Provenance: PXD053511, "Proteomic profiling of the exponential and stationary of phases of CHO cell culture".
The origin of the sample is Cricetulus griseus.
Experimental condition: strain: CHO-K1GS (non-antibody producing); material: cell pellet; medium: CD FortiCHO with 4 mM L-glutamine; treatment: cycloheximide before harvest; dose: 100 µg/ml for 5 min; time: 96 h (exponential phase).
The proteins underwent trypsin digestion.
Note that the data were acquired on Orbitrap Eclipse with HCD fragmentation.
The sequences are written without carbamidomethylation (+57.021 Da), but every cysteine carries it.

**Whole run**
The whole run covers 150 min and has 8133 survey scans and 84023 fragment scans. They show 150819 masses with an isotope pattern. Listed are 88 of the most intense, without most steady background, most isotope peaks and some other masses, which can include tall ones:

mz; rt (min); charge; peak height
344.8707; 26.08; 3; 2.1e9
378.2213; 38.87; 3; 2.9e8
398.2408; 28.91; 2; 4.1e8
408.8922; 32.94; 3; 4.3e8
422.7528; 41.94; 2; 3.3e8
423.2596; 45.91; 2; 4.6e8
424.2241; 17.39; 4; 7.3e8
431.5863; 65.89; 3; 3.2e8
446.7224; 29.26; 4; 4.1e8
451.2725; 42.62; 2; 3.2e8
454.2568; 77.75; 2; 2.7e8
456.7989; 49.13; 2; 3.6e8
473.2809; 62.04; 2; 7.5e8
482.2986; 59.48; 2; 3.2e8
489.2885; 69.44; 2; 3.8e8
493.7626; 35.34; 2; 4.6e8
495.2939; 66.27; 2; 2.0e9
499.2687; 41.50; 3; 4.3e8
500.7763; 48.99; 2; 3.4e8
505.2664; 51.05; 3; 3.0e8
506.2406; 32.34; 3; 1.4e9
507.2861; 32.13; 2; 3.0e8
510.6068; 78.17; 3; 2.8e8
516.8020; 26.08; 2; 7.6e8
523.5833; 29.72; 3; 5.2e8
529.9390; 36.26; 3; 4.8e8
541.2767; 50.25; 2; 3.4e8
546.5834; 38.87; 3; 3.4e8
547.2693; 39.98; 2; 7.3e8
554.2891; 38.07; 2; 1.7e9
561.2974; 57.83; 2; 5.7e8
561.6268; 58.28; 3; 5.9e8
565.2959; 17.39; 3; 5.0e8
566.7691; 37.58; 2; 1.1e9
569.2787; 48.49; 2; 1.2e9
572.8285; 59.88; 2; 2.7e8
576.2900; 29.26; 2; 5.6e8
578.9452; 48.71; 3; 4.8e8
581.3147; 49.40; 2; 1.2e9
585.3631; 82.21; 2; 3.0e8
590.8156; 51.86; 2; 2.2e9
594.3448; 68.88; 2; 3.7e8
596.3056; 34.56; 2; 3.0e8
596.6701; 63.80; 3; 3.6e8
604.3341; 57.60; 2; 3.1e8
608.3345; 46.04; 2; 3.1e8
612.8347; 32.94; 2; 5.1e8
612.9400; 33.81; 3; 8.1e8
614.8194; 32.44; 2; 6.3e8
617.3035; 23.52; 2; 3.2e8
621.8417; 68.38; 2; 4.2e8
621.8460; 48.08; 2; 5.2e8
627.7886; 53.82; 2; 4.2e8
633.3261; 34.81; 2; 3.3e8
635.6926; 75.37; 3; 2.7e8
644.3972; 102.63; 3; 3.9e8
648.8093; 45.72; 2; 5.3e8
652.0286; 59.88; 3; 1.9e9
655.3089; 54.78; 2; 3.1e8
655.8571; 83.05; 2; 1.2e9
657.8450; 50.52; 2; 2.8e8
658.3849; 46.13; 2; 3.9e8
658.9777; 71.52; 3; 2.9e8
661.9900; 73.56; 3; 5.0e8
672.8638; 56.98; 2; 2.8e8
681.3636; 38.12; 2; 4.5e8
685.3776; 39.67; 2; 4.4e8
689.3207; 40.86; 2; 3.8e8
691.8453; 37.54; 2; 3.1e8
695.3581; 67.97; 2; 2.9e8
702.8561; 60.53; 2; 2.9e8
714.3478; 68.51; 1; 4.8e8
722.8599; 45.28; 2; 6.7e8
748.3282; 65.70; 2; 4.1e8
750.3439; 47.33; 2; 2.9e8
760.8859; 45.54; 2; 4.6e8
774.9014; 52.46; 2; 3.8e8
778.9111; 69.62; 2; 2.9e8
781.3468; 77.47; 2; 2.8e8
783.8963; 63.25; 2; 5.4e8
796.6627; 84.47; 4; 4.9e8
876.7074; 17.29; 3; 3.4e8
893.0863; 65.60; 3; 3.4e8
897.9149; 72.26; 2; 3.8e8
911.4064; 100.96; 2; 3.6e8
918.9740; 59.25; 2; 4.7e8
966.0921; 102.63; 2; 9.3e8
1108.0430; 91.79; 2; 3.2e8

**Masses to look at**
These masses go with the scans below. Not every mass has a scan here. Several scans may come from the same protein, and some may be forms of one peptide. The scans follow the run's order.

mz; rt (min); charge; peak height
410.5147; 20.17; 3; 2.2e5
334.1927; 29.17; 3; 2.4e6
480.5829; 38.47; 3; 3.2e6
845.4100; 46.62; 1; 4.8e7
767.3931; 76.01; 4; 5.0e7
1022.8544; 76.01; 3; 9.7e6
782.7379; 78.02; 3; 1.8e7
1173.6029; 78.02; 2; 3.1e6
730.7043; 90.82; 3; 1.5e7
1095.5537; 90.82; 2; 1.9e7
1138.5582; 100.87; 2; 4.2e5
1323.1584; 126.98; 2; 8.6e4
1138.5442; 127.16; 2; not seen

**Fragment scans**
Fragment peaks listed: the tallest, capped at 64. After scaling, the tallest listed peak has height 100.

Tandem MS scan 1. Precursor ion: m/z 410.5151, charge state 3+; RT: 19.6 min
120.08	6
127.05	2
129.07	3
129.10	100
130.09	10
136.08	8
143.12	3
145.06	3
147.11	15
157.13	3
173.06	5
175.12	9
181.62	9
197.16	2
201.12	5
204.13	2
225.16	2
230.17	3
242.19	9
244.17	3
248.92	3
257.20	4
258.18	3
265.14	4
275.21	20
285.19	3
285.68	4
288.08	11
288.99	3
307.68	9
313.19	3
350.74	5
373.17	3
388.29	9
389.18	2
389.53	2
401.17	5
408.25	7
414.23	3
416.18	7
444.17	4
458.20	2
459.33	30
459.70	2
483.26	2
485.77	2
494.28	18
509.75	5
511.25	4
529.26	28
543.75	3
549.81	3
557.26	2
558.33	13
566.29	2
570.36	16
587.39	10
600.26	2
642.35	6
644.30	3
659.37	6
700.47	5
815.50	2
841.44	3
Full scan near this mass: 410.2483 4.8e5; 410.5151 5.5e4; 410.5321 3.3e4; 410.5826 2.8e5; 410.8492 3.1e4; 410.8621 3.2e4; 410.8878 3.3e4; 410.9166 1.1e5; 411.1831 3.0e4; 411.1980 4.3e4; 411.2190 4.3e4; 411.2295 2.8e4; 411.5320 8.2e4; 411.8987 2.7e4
Marked peaks:
ion	m/z
y1 +K	147.11
y2 +G	204.13
y5 +STH	529.26
y5++	265.14
y6 +D	644.30
y1-H2O	129.10
y1-NH3	130.09
y5-H2O	511.25
y8-NH3++	459.70
p-CH4SO+++	389.18
immonium F	120.08
immonium Y	136.08
Top hit: M(+15.99)FQYDSTHGK
Estimated confidence: 90%
Lower-ranked matches: none
Apparently also in the isolation window: LKGDDLQAIKK [z=3] - b2 242.19, y2 275.21, y3 388.29, b4 414.23, y4 459.33, y5 587.39, b6 642.35, y6 700.47, y7 815.50, b8 841.44

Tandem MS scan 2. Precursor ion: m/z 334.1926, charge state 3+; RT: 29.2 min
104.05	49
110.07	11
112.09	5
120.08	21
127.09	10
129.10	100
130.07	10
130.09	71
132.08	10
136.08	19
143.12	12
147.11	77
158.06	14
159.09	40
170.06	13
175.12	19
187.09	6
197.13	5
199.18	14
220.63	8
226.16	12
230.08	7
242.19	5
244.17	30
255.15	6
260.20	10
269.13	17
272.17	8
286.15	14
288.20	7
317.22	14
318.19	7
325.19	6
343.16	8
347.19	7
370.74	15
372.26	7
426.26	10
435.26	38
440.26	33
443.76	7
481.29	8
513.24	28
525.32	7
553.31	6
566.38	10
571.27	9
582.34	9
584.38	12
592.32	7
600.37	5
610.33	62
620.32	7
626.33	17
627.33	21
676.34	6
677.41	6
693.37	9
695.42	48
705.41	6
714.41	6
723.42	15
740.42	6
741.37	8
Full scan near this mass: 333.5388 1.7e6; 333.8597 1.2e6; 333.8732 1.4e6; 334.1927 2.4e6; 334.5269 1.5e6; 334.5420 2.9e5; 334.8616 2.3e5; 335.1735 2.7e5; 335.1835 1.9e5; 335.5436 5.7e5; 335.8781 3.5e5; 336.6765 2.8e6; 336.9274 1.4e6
Marked peaks:
ion	m/z
y1 +K	147.11
y2 +I	260.20
y3 +G	317.22
y5++ +GL	244.17
y6 +P	584.38
y7++ +R	370.74
y8++ +E	435.26
b5	571.27
b7 +LG	741.37
y1-H2O	129.10
y1-NH3	130.09
y2-H2O	242.19
y8-H2O++	426.26
PGLG internal	325.19
immonium M	104.05
immonium R-NH3	112.09
Top hit: MERPGLGIK
Estimated confidence: 99%
Lower-ranked matches: none

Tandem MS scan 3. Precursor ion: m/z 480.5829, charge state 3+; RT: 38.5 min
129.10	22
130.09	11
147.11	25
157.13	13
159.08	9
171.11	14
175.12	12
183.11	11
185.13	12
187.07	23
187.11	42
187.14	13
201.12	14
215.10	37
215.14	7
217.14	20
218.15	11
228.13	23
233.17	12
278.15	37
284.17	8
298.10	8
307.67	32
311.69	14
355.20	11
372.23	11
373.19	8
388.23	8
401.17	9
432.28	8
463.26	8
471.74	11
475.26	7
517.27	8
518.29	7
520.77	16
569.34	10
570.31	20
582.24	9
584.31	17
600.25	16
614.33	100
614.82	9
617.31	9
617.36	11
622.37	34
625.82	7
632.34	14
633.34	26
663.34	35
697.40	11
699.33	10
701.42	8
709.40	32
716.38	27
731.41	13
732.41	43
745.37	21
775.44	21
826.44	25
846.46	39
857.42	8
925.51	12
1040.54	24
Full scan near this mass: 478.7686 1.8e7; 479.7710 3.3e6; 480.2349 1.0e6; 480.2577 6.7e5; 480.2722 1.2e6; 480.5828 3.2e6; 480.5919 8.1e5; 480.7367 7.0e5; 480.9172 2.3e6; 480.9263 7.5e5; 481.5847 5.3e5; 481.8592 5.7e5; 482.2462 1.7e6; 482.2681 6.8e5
Marked peaks:
ion	m/z
y1 +K	147.11
y2 +H	284.17
y5 +PLQ	622.37
y5++	311.69
y6 +S	709.40
y6++	355.20
y1-H2O	129.10
y1-NH3	130.09
b3-NH3	298.10
b6-H2O	600.25
Top hit: QGEMATISPLQHK
Estimated confidence: 90%
Lower-ranked matches: none
Apparently also in the isolation window: IGEVDVEQHTLAK [z=3] - b2 171.11, y2 218.15, y4 432.28, y5 569.34, y6 697.40, y7 826.44, y8 925.51, y9 1040.54

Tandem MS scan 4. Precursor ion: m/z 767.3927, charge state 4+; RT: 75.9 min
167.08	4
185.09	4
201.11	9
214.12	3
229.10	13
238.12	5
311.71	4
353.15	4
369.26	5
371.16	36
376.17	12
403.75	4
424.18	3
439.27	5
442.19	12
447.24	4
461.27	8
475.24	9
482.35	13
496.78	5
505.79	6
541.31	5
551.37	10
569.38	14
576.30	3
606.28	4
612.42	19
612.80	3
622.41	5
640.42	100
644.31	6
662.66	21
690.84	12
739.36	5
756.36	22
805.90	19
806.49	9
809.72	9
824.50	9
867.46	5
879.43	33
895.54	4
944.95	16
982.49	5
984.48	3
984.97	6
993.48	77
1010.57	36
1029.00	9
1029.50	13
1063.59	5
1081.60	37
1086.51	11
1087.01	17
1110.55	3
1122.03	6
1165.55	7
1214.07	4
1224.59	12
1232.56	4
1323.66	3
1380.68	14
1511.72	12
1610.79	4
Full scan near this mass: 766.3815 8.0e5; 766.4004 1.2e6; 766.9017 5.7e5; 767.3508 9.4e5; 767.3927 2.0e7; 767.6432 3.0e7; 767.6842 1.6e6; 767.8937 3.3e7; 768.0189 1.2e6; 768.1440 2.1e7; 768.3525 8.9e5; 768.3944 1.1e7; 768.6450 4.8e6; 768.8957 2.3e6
Marked peaks:
ion	m/z
y4	461.27
y5 +D	576.30
y6 +Y	739.36
y7 +K	867.46
y8 +D	982.49
y9 +Q	1110.55
y10 +N	1224.59
y10++	612.80
y11 +V	1323.66
y12 +G	1380.68
y12++	690.84
y13 +M	1511.72
y13++	756.36
y14 +V	1610.79
y14++	805.90
y15++ +F	879.43
y16++ +M	944.95
y17++ +P	993.48
y17+++	662.66
y18++ +A	1029.00
y19++ +D	1086.51
y20++ +A	1122.03
y21++ +S	1165.55
y22++ +P	1214.07
y22+++	809.72
b3 +RVI	369.26
b4 +I	482.35
b5 +S	569.38
b6 +A	640.42
b8 +PS	824.50
b9 +A	895.54
b10 +D	1010.57
b10++	505.79
b11 +A	1081.60
b11++	541.31
y17-H2O++	984.48
y17-NH3++	984.97
b5-H2O	551.37
b6-H2O	622.41
b6-H2O++	311.71
b8-H2O	806.49
b8-H2O++	403.75
b9-H2O++	439.27
b10-H2O++	496.78
b11-H2O	1063.59
a6	612.42
PS-H2O internal	167.08
PS internal	185.09
PM-CO internal	201.11
VN internal	214.12
PM internal	229.10
PSAD internal	371.16
PMF internal	376.17
PSADA internal	442.19
PMFV internal	475.24
PMFVM internal	606.28
y18++ M+1	1029.50
y19++ M+1	1087.01
Top hit: RVIISAPSADAPMFVMGVNQDKYDNSLK
Estimated confidence: 99%
Lower-ranked matches: none

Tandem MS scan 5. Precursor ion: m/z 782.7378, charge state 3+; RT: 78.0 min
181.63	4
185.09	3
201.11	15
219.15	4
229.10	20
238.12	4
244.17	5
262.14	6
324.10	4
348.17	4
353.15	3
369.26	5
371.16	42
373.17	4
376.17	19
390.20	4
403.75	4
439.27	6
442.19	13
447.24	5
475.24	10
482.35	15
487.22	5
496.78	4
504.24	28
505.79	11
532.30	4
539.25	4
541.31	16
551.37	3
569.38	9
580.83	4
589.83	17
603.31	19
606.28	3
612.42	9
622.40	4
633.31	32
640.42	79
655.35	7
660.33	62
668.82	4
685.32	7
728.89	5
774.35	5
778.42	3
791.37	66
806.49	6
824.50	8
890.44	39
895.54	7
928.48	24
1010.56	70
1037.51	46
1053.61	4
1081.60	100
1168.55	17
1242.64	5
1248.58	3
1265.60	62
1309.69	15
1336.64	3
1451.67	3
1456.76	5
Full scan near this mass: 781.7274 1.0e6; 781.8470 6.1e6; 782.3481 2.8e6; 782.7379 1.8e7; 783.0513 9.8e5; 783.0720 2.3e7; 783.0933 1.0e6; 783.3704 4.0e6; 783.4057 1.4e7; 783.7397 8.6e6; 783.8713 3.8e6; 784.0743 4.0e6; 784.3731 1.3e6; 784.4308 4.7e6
Compared with scan 4, the neutral mass is about 720.35 Da lighter. Shared peaks include scan 4's b5, b6, b8, b9, b10, b10++, b11 and b11++. Shifted by that mass: that scan's y8 to 262.14 (y2 here), y9 to 390.20 (y3 here), y10 to 504.24 (y4 here), y11 to 603.31 (y5 here), y12 to 660.33 (y6 here).
Marked peaks:
ion	m/z
y2 +DK	262.14
y3 +Q	390.20
y4 +N	504.24
y5 +V	603.31
y6 +G	660.33
y7 +M	791.37
y8 +V	890.44
y9 +F	1037.51
y10 +M	1168.55
y11 +P	1265.60
y11++	633.31
y12 +A	1336.64
y12++	668.82
y13 +D	1451.67
b3 +RVI	369.26
b4 +I	482.35
b5 +S	569.38
b6 +A	640.42
b8 +PS	824.50
b9 +A	895.54
b10 +D	1010.56
b10++	505.79
b11 +A	1081.60
b11++	541.31
b12++ +P	589.83
b13 +M	1309.69
b13++	655.35
b14 +F	1456.76
b14++	728.89
b15++ +V	778.42
y3-NH3	373.17
y4-NH3	487.22
y7-NH3	774.35
y11-NH3	1248.58
b5-H2O	551.37
b6-H2O	622.40
b8-H2O	806.49
b8-H2O++	403.75
b9-H2O++	439.27
b10-H2O++	496.78
b11-H2O++	532.30
b12-H2O++	580.83
a6	612.42
a11	1053.61
PS internal	185.09
PM-CO internal	201.11
PM internal	229.10
PSAD internal	371.16
PMF internal	376.17
PSADA internal	442.19
PMFV internal	475.24
PSADAP internal	539.25
PMFVM internal	606.28
Top hit: RVIISAPSADAPMFVMGVNQDK
Estimated confidence: 99%
Lower-ranked matches: none

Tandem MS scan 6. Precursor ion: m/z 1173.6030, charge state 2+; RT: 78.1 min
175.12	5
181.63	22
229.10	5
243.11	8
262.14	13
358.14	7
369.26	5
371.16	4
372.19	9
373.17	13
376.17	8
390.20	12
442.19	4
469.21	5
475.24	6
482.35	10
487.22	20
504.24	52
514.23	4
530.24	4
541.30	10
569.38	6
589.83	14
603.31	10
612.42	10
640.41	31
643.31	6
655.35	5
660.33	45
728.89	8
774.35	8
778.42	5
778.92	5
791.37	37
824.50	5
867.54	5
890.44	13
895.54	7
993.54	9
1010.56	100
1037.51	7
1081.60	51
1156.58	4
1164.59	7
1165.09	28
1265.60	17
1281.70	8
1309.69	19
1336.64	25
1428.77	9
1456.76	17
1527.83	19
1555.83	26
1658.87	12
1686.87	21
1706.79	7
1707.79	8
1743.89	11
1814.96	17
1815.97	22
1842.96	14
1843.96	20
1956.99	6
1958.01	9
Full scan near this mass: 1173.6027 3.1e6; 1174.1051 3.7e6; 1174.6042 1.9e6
The same neutral mass as scan 5, in a different charge state and at about the same time. Shared peaks include that scan's y4, y5, y6, y7, y8, y9, y11 and y12.
Marked peaks:
ion	m/z
y2 +DK	262.14
y3 +Q	390.20
y4 +N	504.24
y5 +V	603.31
y6 +G	660.33
y7 +M	791.37
y8 +V	890.44
y9 +F	1037.51
y11 +PM	1265.60
y12 +A	1336.64
y16	1706.79
b3 +RVI	369.26
b4 +I	482.35
b5 +S	569.38
b6 +A	640.41
b8 +PS	824.50
b9 +A	895.54
b10 +D	1010.56
b11 +A	1081.60
b11++	541.30
b12++ +P	589.83
b13 +M	1309.69
b13++	655.35
b14 +F	1456.76
b14++	728.89
b15 +V	1555.83
b15++	778.42
b16 +M	1686.87
b17 +G	1743.89
b18 +V	1842.96
b19 +N	1956.99
y3-H2O	372.19
y3-NH3	373.17
y4-NH3	487.22
y6-NH3	643.31
y7-NH3	774.35
b10-NH3	993.54
a6	612.42
a9	867.54
a13	1281.70
a14	1428.77
a15	1527.83
a16	1658.87
a18	1814.96
p-H2O++	1164.59
p-NH3++	1165.09
PM internal	229.10
NQ internal	243.11
NQD internal	358.14
PSAD internal	371.16
PMF internal	376.17
PSADA internal	442.19
PMFV internal	475.24
b15++ M+1	778.92
y16 M+1	1707.79
a18 M+1	1815.97
b18 M+1	1843.96
b19 M+1	1958.01
Top hit: RVIISAPSADAPMFVMGVNQDK
Estimated confidence: 99%
Lower-ranked matches: none

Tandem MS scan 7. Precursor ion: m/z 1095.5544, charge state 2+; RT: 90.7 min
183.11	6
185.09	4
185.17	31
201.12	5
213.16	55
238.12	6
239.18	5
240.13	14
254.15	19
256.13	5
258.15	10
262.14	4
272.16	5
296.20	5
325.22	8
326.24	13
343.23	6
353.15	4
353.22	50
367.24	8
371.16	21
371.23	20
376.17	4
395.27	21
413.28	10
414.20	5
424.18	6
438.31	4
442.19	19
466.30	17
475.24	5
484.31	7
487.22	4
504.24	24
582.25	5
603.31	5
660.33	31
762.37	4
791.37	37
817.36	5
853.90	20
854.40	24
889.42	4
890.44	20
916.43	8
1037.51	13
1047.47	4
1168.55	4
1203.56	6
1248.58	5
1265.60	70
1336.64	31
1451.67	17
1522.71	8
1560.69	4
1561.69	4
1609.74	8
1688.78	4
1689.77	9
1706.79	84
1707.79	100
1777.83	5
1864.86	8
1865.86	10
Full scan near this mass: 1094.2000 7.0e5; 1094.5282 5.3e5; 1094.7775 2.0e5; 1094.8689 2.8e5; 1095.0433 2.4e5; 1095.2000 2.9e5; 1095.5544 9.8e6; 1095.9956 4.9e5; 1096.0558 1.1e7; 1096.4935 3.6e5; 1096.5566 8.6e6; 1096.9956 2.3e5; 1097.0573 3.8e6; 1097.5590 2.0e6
Relative to scan 6, the neutral mass is about 156.10 Da lighter. The peaks in common include scan 6's y5, y6, y7, y8, y9, y11, y12 and y16. Shifted by that mass: scan 6's b3 to 213.16 (b2 here), b4 to 326.24 (b3 here), b5 to 413.28 (b4 here), b6 to 484.31 (b5 here).
Marked peaks:
ion	m/z
y2 +DK	262.14
y4 +NQ	504.24
y5 +V	603.31
y6 +G	660.33
y7 +M	791.37
y8 +V	890.44
y9 +F	1037.51
y10 +M	1168.55
y11 +P	1265.60
y12 +A	1336.64
y13 +D	1451.67
y14 +A	1522.71
y15 +S	1609.74
y16 +P	1706.79
y16++	853.90
y17 +A	1777.83
y17++	889.42
y18 +S	1864.86
b2 +VI	213.16
b3 +I	326.24
b4 +S	413.28
b5 +A	484.31
y4-NH3	487.22
y11-NH3	1248.58
y16-H2O	1688.78
y16-NH3	1689.77
b4-H2O	395.27
b5-H2O	466.30
a2	185.17
IS-H2O internal	183.11
PS internal	185.09
IS internal	201.12
SAP-H2O internal	238.12
ISA-H2O internal	254.15
SAP internal	256.13
ISA internal	272.16
PSAD internal	371.16
PMF internal	376.17
PSADA internal	442.19
PMFV internal	475.24
y16++ M+1	854.40
y16 M+1	1707.79
y18 M+1	1865.86
Top hit: VIISAPSADAPMFVMGVNQDK
Estimated confidence: 99%
Lower-ranked matches: none

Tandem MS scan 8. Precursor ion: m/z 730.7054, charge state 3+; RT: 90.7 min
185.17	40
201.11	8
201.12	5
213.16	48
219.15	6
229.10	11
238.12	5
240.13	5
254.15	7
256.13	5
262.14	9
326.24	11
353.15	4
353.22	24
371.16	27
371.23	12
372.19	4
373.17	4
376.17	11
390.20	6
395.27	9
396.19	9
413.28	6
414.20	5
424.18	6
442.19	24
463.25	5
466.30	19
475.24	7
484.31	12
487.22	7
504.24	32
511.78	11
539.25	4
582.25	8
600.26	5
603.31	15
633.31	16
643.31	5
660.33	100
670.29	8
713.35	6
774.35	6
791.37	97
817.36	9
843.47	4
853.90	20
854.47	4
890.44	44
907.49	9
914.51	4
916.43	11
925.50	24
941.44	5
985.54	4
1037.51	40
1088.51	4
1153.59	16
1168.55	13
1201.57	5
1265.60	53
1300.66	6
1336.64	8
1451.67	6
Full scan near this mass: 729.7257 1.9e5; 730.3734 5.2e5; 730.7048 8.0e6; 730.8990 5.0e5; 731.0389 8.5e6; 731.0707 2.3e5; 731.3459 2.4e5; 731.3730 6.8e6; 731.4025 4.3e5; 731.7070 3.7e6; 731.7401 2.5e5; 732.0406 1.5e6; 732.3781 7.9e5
The same neutral mass as scan 7, at another charge and at about the same time. Recurring here: scan 7's y7, y8, y9, y10, y11, y12, y13 and y16++.
Marked peaks:
ion	m/z
y2 +DK	262.14
y3 +Q	390.20
y4 +N	504.24
y5 +V	603.31
y6 +G	660.33
y7 +M	791.37
y7++	396.19
y8 +V	890.44
y9 +F	1037.51
y10 +M	1168.55
y11 +P	1265.60
y11++	633.31
y12 +A	1336.64
y13 +D	1451.67
y16++ +PSA	853.90
b2 +VI	213.16
b3 +I	326.24
b4 +S	413.28
b5 +A	484.31
b9	854.47
b10 +A	925.50
b12 +PM	1153.59
b13 +F	1300.66
y3-H2O	372.19
y3-NH3	373.17
y4-NH3	487.22
y6-NH3	643.31
y7-NH3	774.35
b4-H2O	395.27
b5-H2O	466.30
b10-H2O	907.49
a2	185.17
PM-CO internal	201.11
IS internal	201.12
PM internal	229.10
SAP-H2O internal	238.12
SAP internal	256.13
PSAD internal	371.16
PMF internal	376.17
PSADA internal	442.19
PMFV internal	475.24
PSADAP internal	539.25
Top hit: VIISAPSADAPMFVMGVNQDK
Estimated confidence: 99%
Lower-ranked matches: none

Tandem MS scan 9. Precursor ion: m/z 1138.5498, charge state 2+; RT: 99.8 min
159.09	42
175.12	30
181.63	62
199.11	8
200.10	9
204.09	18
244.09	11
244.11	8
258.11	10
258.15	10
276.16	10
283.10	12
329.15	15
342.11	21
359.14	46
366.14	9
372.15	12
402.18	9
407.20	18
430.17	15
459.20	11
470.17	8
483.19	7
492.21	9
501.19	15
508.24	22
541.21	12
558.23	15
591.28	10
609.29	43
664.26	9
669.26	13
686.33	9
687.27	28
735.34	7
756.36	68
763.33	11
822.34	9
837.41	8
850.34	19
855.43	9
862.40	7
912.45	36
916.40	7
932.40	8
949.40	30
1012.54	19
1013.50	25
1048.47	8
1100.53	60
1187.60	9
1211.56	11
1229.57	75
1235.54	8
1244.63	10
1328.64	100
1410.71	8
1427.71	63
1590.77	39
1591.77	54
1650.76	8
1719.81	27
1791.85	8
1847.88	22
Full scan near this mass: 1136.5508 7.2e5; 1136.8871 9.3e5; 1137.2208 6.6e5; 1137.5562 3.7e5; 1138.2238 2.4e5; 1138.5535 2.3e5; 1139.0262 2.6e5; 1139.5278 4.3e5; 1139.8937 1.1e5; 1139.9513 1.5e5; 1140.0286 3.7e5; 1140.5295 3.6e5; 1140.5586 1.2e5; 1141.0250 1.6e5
Marked peaks:
ion	m/z
y2 +EK	276.16
y3 +M	407.20
y4 +T	508.24
y5 +T	609.29
y6 +F	756.36
y7 +V	855.43
y8 +G	912.45
y9 +T	1013.50
y10 +S	1100.53
y11 +E	1229.57
y12 +V	1328.64
y13 +V	1427.71
y14 +Y	1590.77
y15 +E	1719.81
y17 +GA	1847.88
y2-H2O	258.15
y5-H2O	591.28
y11-H2O	1211.56
b17-NH3	1650.76
AGA internal	200.10
GDA internal	244.09
GAE internal	258.11
AGAE internal	329.15
y14 M+1	1591.77
Top hit: KGGDAGAEYVVESTGVFTTMEK
Estimated confidence: 99%
Lower-ranked matches: none

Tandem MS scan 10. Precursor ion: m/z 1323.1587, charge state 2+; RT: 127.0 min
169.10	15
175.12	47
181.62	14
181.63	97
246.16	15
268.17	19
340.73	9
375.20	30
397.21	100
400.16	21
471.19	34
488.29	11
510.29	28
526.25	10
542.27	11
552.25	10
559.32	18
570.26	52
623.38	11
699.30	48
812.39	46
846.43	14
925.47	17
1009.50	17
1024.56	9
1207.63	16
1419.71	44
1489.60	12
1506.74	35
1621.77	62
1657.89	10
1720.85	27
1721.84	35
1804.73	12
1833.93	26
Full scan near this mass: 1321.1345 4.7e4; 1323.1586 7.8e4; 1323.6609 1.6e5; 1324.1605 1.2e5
Marked peaks:
ion	m/z
y1 +R	175.12
y2 +A	246.16
y3 +E	375.20
y4 +I	488.29
y5 +A	559.32
y8 +SAE	846.43
y9 +Y	1009.50
y11 +VV	1207.63
y13 +PD	1419.71
y14 +S	1506.74
y15 +D	1621.77
y16 +V	1720.85
y17 +L	1833.93
b3 +(+42.01)-MEP	400.16
b4 +A	471.19
b5 +V	570.26
b6 +E	699.30
b7 +I	812.39
b8 +L	925.47
b5-H2O	552.25
a5	542.27
PA internal	169.10
PAV internal	268.17
EPAV internal	397.21
PAVEI internal	510.29
PAVEIL internal	623.38
y16 M+1	1721.84
Top hit: (+42.01)-MEPAVEILVDSPDVVYSAEAIEAR
Estimated confidence: 99%
Lower-ranked matches: none

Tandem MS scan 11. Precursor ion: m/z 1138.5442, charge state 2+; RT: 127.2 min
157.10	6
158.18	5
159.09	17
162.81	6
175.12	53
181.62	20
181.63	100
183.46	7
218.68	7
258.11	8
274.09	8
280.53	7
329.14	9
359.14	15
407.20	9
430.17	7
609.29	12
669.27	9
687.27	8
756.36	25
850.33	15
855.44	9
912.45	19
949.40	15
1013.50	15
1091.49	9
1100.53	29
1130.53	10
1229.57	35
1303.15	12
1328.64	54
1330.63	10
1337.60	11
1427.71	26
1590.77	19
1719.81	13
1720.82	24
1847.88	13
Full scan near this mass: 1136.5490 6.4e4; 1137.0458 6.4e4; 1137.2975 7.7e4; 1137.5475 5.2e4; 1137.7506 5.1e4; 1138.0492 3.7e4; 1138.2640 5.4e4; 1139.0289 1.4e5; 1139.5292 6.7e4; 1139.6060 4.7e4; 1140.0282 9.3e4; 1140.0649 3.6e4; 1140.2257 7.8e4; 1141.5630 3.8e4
Same precursor as scan 9, but 27 min later. Shared peaks include that scan's y9, y10, y11, y12, y13, y14, y15 and y17.
Marked peaks:
ion	m/z
y3 +MEK	407.20
y5 +TT	609.29
y6 +F	756.36
y7 +V	855.44
y8 +G	912.45
y9 +T	1013.50
y10 +S	1100.53
y11 +E	1229.57
y12 +V	1328.64
y13 +V	1427.71
y14 +Y	1590.77
y15 +E	1719.81
y17 +GA	1847.88
GV internal	157.10
GAE internal	258.11
AGAE internal	329.14
y15 M+1	1720.82
Top hit: KGGDAGAEYVVESTGVFTTMEK
Estimated confidence: 99%
Lower-ranked matches: none

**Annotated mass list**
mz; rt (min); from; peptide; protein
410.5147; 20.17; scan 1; M(+15.99)FQYDSTHGK; GAPDH
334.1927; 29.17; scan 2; MERPGLGIK; Isyna1
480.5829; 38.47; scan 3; QGEMATISPLQHK; Isyna1
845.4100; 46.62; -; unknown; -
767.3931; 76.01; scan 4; RVIISAPSADAPMFVMGVNQDKYDNSLK; GAPDH
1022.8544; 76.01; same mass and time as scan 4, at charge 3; RVIISAPSADAPMFVMGVNQDKYDNSLK; GAPDH
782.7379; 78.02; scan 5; RVIISAPSADAPMFVMGVNQDK; GAPDH
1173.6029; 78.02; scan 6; RVIISAPSADAPMFVMGVNQDK; GAPDH
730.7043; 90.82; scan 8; VIISAPSADAPMFVMGVNQDK; GAPDH
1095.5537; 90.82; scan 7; VIISAPSADAPMFVMGVNQDK; GAPDH
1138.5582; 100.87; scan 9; KGGDAGAEYVVESTGVFTTMEK; a variant or close relative of GAPDH
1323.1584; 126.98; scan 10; (+42.01)-MEPAVEILVDSPDVVYSAEAIEAR; Isyna1
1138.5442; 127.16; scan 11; KGGDAGAEYVVESTGVFTTMEK; a variant or close relative of GAPDH

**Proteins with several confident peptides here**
- Scans 1, 4, 5, 6, 7, 8, 9 and 11: 5 peptides of Glyceraldehyde-3-phosphate dehydrogenase (GAPDH, P17244) or of its close relatives.
- Scans 2, 3 and 10: 3 peptides of Inositol-3-phosphate synthase 1 (Isyna1, A0A061IMX3). These scans cover residues 1-24 and 508-529 of its 558 residues.